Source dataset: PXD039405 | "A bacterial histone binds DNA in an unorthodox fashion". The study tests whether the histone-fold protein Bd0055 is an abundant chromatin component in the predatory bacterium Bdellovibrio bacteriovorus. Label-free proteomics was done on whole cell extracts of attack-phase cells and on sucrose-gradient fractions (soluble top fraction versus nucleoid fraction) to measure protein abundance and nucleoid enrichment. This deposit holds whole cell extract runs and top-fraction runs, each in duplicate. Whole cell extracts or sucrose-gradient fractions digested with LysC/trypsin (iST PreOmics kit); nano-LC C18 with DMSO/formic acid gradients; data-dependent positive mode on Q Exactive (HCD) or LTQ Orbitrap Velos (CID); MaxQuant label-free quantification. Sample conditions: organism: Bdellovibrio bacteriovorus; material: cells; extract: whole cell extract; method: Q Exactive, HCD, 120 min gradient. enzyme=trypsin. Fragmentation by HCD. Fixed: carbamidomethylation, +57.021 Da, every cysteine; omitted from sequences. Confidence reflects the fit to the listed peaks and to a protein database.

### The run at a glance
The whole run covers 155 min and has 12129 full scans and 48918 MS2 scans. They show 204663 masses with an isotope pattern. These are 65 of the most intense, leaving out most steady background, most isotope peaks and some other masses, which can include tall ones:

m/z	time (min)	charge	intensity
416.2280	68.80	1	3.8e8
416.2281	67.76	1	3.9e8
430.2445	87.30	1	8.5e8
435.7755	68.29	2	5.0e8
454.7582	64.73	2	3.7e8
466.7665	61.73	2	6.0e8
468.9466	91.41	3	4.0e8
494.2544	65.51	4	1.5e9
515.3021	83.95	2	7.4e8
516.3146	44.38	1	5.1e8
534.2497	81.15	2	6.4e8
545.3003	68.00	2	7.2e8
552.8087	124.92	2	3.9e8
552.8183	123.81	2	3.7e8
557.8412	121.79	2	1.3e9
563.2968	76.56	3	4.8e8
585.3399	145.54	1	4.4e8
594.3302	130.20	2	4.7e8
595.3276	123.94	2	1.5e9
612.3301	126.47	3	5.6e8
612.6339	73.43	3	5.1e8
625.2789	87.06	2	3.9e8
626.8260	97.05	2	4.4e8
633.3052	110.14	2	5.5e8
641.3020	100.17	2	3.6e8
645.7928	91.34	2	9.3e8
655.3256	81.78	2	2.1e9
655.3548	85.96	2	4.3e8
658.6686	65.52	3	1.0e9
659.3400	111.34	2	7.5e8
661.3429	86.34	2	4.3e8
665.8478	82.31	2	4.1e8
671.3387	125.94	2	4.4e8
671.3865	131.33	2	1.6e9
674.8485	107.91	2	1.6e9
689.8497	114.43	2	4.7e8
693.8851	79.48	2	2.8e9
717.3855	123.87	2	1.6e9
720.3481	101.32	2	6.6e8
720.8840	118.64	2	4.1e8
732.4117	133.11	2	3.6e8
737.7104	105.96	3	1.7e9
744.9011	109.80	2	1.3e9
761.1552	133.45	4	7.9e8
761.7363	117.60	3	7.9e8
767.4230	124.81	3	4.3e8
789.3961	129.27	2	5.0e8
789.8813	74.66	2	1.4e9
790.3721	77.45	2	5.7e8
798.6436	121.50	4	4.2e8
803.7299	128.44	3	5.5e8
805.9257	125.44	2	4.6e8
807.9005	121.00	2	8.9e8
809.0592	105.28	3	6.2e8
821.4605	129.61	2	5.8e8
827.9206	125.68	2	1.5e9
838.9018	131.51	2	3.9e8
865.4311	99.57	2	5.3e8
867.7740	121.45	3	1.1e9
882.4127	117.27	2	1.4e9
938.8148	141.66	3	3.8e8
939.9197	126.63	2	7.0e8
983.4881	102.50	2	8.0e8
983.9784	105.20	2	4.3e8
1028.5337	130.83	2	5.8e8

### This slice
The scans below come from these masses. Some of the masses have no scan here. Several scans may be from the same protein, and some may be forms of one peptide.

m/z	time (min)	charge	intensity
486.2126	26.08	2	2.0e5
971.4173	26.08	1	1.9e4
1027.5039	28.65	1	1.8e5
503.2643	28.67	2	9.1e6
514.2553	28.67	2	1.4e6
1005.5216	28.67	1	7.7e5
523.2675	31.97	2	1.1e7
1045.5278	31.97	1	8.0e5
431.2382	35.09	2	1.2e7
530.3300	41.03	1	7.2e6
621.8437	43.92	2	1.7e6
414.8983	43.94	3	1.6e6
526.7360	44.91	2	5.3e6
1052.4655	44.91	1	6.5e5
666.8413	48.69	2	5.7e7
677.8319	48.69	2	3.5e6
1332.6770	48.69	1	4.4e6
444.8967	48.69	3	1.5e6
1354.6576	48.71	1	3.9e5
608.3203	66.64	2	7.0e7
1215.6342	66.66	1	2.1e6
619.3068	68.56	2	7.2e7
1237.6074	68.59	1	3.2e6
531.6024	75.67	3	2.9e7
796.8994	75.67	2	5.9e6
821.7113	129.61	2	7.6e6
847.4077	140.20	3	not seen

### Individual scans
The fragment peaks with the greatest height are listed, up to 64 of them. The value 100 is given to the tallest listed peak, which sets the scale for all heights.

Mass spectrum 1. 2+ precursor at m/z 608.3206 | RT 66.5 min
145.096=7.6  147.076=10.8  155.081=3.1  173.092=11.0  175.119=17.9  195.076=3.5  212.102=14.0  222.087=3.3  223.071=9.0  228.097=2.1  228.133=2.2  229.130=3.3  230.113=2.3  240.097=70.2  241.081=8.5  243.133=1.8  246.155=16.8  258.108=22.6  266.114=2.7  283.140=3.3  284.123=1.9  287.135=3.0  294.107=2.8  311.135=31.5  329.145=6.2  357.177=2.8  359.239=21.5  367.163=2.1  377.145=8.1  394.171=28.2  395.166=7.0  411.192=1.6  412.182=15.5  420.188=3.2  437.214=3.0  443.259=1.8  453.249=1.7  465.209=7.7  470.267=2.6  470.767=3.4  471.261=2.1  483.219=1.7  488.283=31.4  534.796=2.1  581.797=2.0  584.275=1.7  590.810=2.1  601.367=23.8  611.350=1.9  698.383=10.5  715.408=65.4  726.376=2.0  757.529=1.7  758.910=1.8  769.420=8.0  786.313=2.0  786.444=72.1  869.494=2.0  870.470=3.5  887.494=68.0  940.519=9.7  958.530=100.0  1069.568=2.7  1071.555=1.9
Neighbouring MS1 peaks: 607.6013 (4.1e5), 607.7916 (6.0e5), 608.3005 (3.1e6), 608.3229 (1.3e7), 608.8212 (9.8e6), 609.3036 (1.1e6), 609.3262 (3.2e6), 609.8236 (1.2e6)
What each peak is:
y1 +R: 175.119
y2 +A: 246.155
y3 +I: 359.239
y4 +E: 488.283
y5 +L: 601.367
y6 +N: 715.408
y7 +A: 786.444
y8 +T: 887.494
y9 +A: 958.530
b2 +EQ: 258.108
b3 +A: 329.145
y2-NH3: 229.130
y4-H2O: 470.267
y6-NH3: 698.383
y7-NH3: 769.420
y8-NH3: 870.470
y9-H2O: 940.519
y9-H2O 2+: 470.767
y10-NH3: 1069.568
y10-H2O 2+: 534.796
b2-H2O: 240.097
b2-NH3: 241.081
b3-H2O: 311.135
b4-H2O: 412.182
b5-H2O: 483.219
a2: 230.113
internal AT-CO: 145.096
internal AT-H2O: 155.081
internal AT: 173.092
internal NL: 228.133
internal LE: 243.133
internal TAN: 287.135
internal NLE: 357.177
Leading candidate: EQATANLEIAR, very high
From: Uncharacterized protein (Bd2697, Q6MJS2)

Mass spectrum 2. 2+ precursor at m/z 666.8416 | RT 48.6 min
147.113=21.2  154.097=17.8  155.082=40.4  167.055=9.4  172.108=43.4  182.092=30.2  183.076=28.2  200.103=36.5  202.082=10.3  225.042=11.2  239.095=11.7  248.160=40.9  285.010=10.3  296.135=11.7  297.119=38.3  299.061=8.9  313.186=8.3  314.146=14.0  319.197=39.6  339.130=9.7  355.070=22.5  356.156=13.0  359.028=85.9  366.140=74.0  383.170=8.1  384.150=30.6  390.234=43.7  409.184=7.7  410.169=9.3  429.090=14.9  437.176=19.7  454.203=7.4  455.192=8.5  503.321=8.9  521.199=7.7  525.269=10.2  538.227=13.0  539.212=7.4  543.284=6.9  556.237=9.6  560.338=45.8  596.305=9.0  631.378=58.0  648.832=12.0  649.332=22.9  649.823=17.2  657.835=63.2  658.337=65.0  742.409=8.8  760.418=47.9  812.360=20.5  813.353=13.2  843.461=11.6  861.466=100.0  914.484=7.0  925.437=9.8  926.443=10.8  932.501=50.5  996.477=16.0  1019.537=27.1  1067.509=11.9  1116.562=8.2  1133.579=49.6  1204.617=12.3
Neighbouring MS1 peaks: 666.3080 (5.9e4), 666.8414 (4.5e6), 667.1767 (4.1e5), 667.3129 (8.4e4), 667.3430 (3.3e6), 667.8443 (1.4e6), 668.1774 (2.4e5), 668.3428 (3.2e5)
What each peak is:
y1 +K: 147.113
y2 +T: 248.160
y3 +A: 319.197
y4 +A: 390.234
y5 +L: 503.321
y6 +G: 560.338
y7 +A: 631.378
y8 +E: 760.418
y9 +T: 861.466
y10 +A: 932.501
y11 +S: 1019.537
y12 +N: 1133.579
y13 +A: 1204.617
b2 +QA: 200.103
b3 +N: 314.146
y8-H2O: 742.409
y9-H2O: 843.461
y12-NH3: 1116.562
b2-H2O: 182.092
b2-NH3: 183.076
b3-H2O: 296.135
b3-NH3: 297.119
b4-H2O: 383.170
b4-NH3: 384.150
b5-H2O: 454.203
b5-NH3: 455.192
b6-NH3: 556.237
b9-H2O: 812.360
b10-H2O: 925.437
b11-H2O: 996.477
b12-H2O: 1067.509
a2: 172.108
p-H2O 2+: 657.835
internal NS: 202.082
internal AGLA: 313.186
p-H2O 2+ M+1: 658.337
b10-H2O M+1: 926.443
Leading candidate: QANSATEAGLAATK, very high
From: Uncharacterized protein (Bd2697, Q6MJS2)

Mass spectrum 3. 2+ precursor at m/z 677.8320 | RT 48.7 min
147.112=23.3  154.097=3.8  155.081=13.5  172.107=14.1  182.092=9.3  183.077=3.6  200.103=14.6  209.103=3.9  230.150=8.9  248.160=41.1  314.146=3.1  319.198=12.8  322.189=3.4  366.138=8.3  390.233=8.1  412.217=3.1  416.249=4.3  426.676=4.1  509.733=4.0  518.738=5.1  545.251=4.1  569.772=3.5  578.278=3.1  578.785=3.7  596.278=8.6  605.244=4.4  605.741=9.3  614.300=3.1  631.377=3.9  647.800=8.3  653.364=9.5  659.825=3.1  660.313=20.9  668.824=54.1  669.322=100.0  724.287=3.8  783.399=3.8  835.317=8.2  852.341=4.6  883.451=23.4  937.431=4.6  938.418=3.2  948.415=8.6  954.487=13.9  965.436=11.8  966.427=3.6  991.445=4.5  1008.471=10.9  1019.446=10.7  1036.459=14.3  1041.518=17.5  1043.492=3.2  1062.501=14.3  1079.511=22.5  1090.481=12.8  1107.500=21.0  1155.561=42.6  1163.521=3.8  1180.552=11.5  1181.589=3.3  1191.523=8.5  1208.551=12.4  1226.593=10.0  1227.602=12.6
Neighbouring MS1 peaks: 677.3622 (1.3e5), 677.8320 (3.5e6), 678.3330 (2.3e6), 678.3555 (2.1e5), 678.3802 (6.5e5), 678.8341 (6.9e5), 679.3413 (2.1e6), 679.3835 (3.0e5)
Against scan 2, this peptide measures about 21.98 Da heavier. The peaks in common include scan 2's b2, b3, y1, y2, y3, y4 and y7. Moved by the same mass: scan 2's y9 to 883.451, y10 to 954.487, y11 to 1041.518, y12 to 1155.561, y13 to 1226.593.
What each peak is:
y1 +K: 147.112
y2 +T: 248.160
y3 +A: 319.198
y4 +A: 390.233
y7 +AGL: 631.377
y9 +TE(+21.98): 883.451
y10 +A: 954.487
y11 +S: 1041.518
y12 +N: 1155.561
y12 2+: 578.278
y13 +A: 1226.593
b2 +QA: 200.103
b3 +N: 314.146
b7: 724.287
b9 +AG: 852.341
b10 +L: 965.436
b11 +A: 1036.459
b12 +A: 1107.500
b13 +T: 1208.551
y2-H2O: 230.150
y12-NH3 2+: 569.772
b2-H2O: 182.092
b2-NH3: 183.077
b9-NH3: 835.317
b11-NH3: 1019.446
b12-NH3: 1090.481
b13-NH3: 1191.523
a2: 172.107
a10: 937.431
a11: 1008.471
a12: 1079.511
a13: 1180.552
p-H2O 2+: 668.824
p-NH3 2+: 669.322
y12 2+ M+1: 578.785
y13 M+1: 1227.602
Leading candidate: QANSATEAGLAATK, carrying a sodium ion in place of a proton (+21.982 Da) at an undetermined site, high
From: Uncharacterized protein (Bd2697, Q6MJS2)

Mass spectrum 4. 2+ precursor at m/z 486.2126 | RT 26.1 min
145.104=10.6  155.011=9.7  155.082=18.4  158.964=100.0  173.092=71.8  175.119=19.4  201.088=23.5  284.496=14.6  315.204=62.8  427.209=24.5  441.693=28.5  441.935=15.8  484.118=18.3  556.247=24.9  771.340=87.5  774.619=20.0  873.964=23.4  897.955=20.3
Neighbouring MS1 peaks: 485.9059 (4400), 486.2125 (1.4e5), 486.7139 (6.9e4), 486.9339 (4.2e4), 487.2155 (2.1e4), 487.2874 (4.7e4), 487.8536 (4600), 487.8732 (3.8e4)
What each peak is:
y1 +R: 175.119
y3 +HD: 427.209
y4 +E: 556.247
y6 +TN: 771.340
b2 +AE: 201.088
y7-H2O 2+: 441.693
a2: 173.092
Leading candidate: AETNEHDR, very high
From: Uncharacterized protein (Bd2697, Q6MJS2)

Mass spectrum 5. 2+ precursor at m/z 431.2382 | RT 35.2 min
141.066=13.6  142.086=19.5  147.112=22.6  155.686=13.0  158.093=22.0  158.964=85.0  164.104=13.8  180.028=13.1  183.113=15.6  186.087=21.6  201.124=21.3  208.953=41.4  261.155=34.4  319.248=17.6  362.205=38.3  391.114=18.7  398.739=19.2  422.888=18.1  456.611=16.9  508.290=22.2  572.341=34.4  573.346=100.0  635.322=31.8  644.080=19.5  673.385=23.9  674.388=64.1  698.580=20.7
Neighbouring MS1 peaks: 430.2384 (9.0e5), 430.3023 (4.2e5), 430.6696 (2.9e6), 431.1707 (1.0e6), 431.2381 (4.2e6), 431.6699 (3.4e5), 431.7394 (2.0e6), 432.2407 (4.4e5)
What each peak is: none
Leading candidate: no confident match

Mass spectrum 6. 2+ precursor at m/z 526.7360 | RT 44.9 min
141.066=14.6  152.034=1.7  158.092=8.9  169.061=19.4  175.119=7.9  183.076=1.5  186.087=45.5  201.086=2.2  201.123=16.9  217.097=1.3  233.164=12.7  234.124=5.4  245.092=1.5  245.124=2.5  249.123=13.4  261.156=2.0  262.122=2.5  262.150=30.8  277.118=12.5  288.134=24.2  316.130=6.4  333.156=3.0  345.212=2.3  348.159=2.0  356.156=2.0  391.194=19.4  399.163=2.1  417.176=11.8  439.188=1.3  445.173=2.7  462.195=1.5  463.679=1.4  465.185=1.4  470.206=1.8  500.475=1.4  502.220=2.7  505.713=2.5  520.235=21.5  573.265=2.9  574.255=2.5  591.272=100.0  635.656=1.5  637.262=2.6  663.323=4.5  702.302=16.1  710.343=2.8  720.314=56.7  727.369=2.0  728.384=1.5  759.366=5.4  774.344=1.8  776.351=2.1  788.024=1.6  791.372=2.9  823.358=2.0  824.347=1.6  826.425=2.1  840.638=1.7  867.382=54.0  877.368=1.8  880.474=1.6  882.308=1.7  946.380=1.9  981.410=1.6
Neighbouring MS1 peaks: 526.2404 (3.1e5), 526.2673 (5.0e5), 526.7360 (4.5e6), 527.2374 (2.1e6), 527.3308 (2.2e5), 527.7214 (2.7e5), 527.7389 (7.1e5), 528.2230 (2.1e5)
What each peak is:
y1 +R: 175.119
y2 +S: 262.150
y3 +E: 391.194
y4 +E: 520.235
y5 +A: 591.272
y6 +E: 720.314
y7 +F: 867.382
b2 +AN: 186.087
b3 +F: 333.156
b4 +E: 462.195
y2-NH3: 245.124
y4-H2O: 502.220
y5-H2O: 573.265
y6-H2O: 702.302
b2-NH3: 169.061
b3-NH3: 316.130
b4-NH3: 445.173
a2: 158.092
internal EA-H2O: 183.076
internal EA: 201.086
internal FE-CO: 249.123
internal FE: 277.118
Leading candidate: ANFEAEESR, very high
From: Uncharacterized protein (Bd2697, Q6MJS2)

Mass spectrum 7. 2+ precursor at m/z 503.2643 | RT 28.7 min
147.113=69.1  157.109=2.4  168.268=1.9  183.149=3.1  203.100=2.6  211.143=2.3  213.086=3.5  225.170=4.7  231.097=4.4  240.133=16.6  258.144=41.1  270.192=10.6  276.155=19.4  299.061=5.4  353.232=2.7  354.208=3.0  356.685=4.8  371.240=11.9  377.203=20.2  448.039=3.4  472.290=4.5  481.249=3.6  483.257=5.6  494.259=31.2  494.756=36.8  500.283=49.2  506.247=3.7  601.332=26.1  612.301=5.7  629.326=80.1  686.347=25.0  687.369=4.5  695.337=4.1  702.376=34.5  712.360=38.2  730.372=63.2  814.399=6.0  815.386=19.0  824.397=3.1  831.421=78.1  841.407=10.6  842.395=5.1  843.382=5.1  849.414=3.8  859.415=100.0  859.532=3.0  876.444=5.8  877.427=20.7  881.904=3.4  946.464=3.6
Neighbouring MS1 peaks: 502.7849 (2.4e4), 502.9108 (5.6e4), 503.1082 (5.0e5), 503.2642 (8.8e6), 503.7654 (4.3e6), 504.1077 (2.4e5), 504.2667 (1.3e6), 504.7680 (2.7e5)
What each peak is:
y1 +K: 147.113
y2 +E: 276.155
y3 +T: 377.203
y4 +E: 506.247
y7 +LTE: 849.414
b2 +RL: 270.192
b3 +T: 371.240
b4 +E: 500.283
b5 +E: 629.326
b6 +T: 730.372
b7 +E: 859.415
y2-H2O: 258.144
b3-H2O: 353.232
b4-NH3: 483.257
b5-NH3: 612.301
b6-H2O: 712.360
b6-H2O 2+: 356.685
b7-H2O: 841.407
b7-NH3: 842.395
a4: 472.290
a5: 601.332
a6: 702.376
a7: 831.421
p-H2O 2+: 494.259
p-NH3 2+: 494.756
internal TE-H2O: 213.086
internal TE: 231.097
Leading candidate: RLTEETEK, very high
From: Uncharacterized protein (Bd2697, Q6MJS2)

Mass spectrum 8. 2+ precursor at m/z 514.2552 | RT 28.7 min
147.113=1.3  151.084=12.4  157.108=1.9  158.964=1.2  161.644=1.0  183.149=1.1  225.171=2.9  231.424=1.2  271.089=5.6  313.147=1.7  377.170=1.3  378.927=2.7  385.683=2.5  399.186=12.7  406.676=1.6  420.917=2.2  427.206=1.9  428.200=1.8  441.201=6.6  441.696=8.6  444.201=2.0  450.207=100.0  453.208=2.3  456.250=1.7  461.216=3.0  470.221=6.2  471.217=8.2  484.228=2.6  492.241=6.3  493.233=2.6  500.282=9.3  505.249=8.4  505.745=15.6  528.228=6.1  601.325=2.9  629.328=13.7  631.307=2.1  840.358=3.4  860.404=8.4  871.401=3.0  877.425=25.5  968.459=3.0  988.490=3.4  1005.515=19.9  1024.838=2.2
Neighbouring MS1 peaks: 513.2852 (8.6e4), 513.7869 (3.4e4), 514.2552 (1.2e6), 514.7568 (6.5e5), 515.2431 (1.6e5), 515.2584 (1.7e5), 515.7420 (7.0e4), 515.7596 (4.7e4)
Compared with scan 7, this peptide measures about 21.98 Da heavier. Shared peaks include that scan's b4, b5 and y1. Moved by the same mass: that scan's y3 to 399.186, y4 to 528.228, y7 to 871.401.
What each peak is:
y1 +K: 147.113
y3 +TE(+21.98): 399.186
y4 +E: 528.228
y7 +LTE: 871.401
b4: 500.282
b5 +E: 629.328
b7 2+ +TE(+21.98): 441.201
p-H2O 2+: 505.249
p-NH3 2+: 505.745
Leading candidate: RLTEETEK and a sodium ion in place of a proton (+21.982 Da), position not fixed by the fragments, high
From: Uncharacterized protein (Bd2697, Q6MJS2)

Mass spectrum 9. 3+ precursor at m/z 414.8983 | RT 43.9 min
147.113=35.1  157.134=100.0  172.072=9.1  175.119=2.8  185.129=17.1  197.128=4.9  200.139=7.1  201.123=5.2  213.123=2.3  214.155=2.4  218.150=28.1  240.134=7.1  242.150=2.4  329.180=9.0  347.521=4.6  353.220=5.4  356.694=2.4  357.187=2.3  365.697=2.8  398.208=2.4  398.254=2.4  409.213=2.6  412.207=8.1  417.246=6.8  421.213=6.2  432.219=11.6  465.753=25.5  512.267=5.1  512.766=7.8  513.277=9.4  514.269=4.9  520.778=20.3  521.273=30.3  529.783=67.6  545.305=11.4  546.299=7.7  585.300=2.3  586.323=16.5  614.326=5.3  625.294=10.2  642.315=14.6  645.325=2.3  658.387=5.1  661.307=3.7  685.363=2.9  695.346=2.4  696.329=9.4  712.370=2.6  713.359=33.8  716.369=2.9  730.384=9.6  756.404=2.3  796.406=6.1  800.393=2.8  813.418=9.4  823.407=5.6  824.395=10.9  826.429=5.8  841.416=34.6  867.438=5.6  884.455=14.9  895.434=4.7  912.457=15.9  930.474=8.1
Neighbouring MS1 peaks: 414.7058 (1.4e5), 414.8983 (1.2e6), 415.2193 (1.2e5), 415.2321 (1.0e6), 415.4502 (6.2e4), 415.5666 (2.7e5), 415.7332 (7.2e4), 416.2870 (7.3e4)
What each peak is:
y1 +K: 147.113
y2 +A: 218.150
y4 +AQ: 417.246
y6 +DE: 661.307
y7 2+ +R: 409.213
y8 2+ +I: 465.753
y9 2+ +Q: 529.783
y10 2+ +I: 586.323
b2 +AI: 185.129
b9 2+: 513.277
y2-H2O: 200.139
y2-NH3: 201.123
y3-NH3: 329.180
y7-NH3: 800.393
y9-H2O 2+: 520.778
y9-NH3 2+: 521.273
a2: 157.134
internal IQ-CO: 214.155
internal IQ: 242.150
internal QIR: 398.254
Leading candidate: AIQIRDEAQAK, very high
From: Uncharacterized protein (Bd2697, Q6MJS2)

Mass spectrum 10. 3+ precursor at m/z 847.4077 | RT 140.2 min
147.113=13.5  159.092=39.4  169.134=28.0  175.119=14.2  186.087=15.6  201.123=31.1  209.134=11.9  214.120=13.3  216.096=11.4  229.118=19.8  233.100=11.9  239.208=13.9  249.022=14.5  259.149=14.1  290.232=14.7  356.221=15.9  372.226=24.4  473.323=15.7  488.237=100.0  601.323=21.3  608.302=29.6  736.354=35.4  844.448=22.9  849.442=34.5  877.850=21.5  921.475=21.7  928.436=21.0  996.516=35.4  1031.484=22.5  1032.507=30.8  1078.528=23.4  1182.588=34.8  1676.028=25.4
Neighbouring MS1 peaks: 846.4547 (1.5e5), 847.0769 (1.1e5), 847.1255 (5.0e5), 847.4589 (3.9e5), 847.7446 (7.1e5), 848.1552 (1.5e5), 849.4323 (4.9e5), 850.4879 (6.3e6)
What each peak is: none
Leading candidate: unassigned

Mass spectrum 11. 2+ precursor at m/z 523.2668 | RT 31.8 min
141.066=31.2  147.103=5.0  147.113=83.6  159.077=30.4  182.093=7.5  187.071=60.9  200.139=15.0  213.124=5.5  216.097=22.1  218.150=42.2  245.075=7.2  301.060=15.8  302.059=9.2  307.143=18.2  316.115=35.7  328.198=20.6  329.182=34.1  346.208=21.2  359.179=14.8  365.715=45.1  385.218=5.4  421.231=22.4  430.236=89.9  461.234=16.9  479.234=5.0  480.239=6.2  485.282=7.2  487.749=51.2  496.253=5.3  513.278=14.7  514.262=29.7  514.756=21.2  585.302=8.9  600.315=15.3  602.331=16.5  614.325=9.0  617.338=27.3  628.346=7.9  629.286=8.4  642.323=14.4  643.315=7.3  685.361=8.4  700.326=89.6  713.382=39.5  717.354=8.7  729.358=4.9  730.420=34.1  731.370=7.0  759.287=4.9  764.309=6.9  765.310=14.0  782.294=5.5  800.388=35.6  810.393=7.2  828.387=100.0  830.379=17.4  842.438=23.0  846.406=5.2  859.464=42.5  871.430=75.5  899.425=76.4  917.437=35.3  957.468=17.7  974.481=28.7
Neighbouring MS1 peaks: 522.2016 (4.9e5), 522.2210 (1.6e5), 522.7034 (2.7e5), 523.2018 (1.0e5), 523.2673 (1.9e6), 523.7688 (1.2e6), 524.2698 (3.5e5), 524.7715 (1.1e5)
What each peak is:
y1 +K: 147.113
y2 +A: 218.150
y3 +Q: 346.208
y4 +D: 461.234
y5 +R: 617.338
y6 +L: 730.420
y6 2+: 365.715
y7 +E: 859.464
y7 2+: 430.236
y8 2+ +D: 487.749
b2 +AD: 187.071
b3 +E: 316.115
b5 +LR: 585.302
b6 +D: 700.326
b7 +Q: 828.387
b8 +A: 899.425
y2-H2O: 200.139
y3-H2O: 328.198
y3-NH3: 329.182
y5-NH3: 600.315
y7-NH3: 842.438
y7-H2O 2+: 421.231
y8-NH3: 957.468
y8-NH3 2+: 479.234
a2: 159.077
a7: 800.388
a8: 871.430
p-H2O 2+: 514.262
p-NH3 2+: 514.756
internal DE: 245.075
internal LRD: 385.218
internal LRDQ: 513.278
Leading candidate: ADELRDQAK, very high
From: Uncharacterized protein (Bd2697, Q6MJS2)

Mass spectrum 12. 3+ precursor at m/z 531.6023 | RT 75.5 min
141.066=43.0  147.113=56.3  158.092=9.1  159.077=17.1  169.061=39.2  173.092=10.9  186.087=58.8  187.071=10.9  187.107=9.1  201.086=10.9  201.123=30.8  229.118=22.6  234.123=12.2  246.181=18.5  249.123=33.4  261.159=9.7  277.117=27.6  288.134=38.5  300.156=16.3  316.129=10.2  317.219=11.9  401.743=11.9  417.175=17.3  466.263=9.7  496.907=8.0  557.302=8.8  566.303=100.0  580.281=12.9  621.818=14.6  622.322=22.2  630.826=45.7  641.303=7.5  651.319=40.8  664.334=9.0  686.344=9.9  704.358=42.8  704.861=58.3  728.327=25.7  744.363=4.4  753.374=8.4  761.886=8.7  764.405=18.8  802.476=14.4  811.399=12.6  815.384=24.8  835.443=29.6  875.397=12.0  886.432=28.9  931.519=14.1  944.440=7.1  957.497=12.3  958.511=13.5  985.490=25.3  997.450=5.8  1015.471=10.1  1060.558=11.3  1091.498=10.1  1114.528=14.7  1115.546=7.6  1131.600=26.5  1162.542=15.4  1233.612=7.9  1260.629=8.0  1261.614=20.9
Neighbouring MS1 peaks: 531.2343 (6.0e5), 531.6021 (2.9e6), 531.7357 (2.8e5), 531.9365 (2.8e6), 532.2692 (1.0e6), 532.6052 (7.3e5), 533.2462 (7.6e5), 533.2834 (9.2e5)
Against scan 6, this peptide measures about 540.33 Da heavier. The peaks in common include that scan's b2. Moved by the same mass: that scan's y2 to 802.476 (y7 here), y3 to 931.519 (y8 here), y4 to 1060.558 (y9 here), y5 to 1131.600 (y10 here).
What each peak is:
y1 +K: 147.113
y2 +V: 246.181
y3 +A: 317.219
y7: 802.476
y7 2+: 401.743
y8 +E: 931.519
y8 2+: 466.263
y9 +E: 1060.558
y10 +A: 1131.600
y10 2+: 566.303
y11 2+ +E: 630.826
y12 2+ +F: 704.358
b2 +AN: 186.087
y10-H2O 2+: 557.302
y11-H2O 2+: 621.818
b2-NH3: 169.061
b3-NH3: 316.129
a2: 158.092
internal EA-CO: 173.092
internal EA: 201.086
internal FE-CO: 249.123
internal FE: 277.117
internal EAV: 300.156
y11-H2O 2+ M+1: 622.322
y12 2+ M+1: 704.861
Leading candidate: ANFEAEESRLEAVK, very high
From: Uncharacterized protein (Bd2697, Q6MJS2)

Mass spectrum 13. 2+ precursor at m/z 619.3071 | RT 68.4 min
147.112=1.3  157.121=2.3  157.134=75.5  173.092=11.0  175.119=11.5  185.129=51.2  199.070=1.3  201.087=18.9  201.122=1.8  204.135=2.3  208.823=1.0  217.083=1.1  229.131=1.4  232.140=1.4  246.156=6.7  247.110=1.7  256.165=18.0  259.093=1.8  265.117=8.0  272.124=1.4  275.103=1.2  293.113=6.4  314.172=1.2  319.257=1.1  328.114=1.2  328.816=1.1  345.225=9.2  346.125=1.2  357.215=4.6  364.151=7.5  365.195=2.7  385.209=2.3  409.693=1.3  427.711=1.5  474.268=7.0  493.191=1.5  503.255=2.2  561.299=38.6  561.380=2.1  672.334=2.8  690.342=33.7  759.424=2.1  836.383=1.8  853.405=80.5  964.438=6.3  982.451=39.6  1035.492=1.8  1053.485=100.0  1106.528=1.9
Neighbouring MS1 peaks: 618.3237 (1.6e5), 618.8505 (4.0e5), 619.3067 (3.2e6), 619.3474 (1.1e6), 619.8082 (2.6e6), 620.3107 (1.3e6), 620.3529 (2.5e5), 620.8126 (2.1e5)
What each peak is:
y1 +R: 175.119
y2 +A: 246.156
y3 +V: 345.225
y4 +E: 474.268
y5 +S: 561.299
y6 +E: 690.342
y7 +Y: 853.405
y8 +E: 982.451
y9 +A: 1053.485
b2 +AI: 185.129
b3 +A: 256.165
b4 +E: 385.209
y2-NH3: 229.131
y6-H2O: 672.334
y7-NH3: 836.383
y8-H2O: 964.438
a2: 157.134
a4: 357.215
internal AE-CO: 173.092
internal ES-H2O: 199.070
internal AE: 201.087
internal ES: 217.083
internal EY-CO: 265.117
internal EY-H2O: 275.103
internal EY: 293.113
internal IAE: 314.172
internal ESE-H2O: 328.114
internal ESE: 346.125
internal AEY: 364.151
internal AEYE: 493.191
Leading candidate: AIAEYESEVAR, very high
From: Uncharacterized protein (Bd2697, Q6MJS2)

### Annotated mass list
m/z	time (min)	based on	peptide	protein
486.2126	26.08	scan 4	AETNEHDR	Uncharacterized protein (Q6MJS2)
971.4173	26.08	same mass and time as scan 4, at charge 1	AETNEHDR	Uncharacterized protein (Q6MJS2)
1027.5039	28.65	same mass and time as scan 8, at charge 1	RLTEETEK plus a sodium ion in place of a proton (+21.982 Da), site not determined	Uncharacterized protein (Q6MJS2)
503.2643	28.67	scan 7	RLTEETEK	Uncharacterized protein (Q6MJS2)
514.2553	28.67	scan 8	RLTEETEK and a sodium ion in place of a proton (+21.982 Da), position not fixed by the fragments	Uncharacterized protein (Q6MJS2)
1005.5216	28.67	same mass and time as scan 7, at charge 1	RLTEETEK	Uncharacterized protein (Q6MJS2)
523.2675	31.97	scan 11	ADELRDQAK	Uncharacterized protein (Q6MJS2)
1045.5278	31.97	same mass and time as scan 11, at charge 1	ADELRDQAK	Uncharacterized protein (Q6MJS2)
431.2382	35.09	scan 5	not assigned	-
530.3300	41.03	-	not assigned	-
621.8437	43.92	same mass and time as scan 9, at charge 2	AIQIRDEAQAK	Uncharacterized protein (Q6MJS2)
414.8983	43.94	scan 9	AIQIRDEAQAK	Uncharacterized protein (Q6MJS2)
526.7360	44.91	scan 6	ANFEAEESR	Uncharacterized protein (Q6MJS2)
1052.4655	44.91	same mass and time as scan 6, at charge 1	ANFEAEESR	Uncharacterized protein (Q6MJS2)
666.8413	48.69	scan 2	QANSATEAGLAATK	Uncharacterized protein (Q6MJS2)
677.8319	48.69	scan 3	QANSATEAGLAATK + a sodium ion in place of a proton (+21.982 Da) (site open)	Uncharacterized protein (Q6MJS2)
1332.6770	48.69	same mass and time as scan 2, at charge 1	QANSATEAGLAATK	Uncharacterized protein (Q6MJS2)
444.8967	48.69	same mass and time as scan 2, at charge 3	QANSATEAGLAATK	Uncharacterized protein (Q6MJS2)
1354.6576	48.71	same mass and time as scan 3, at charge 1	QANSATEAGLAATK + a sodium ion in place of a proton (+21.982 Da) (site open)	Uncharacterized protein (Q6MJS2)
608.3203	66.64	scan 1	EQATANLEIAR	Uncharacterized protein (Q6MJS2)
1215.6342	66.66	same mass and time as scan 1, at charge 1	EQATANLEIAR	Uncharacterized protein (Q6MJS2)
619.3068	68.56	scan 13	AIAEYESEVAR	Uncharacterized protein (Q6MJS2)
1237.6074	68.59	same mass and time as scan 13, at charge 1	AIAEYESEVAR	Uncharacterized protein (Q6MJS2)
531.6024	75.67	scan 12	ANFEAEESRLEAVK	Uncharacterized protein (Q6MJS2)
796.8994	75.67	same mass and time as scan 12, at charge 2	ANFEAEESRLEAVK	Uncharacterized protein (Q6MJS2)
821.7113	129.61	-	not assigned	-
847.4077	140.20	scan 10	not assigned	-

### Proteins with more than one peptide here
- Scans 1, 2, 3, 4, 6, 7, 8, 9, 11, 12 and 13: 9 peptides of Uncharacterized protein (Bd2697, Q6MJS2). These scans cover residues 107-114, 140-150, 158-166, 171-184, 312-322, 326-336, 343-350 and 381-394 of its 407 residues.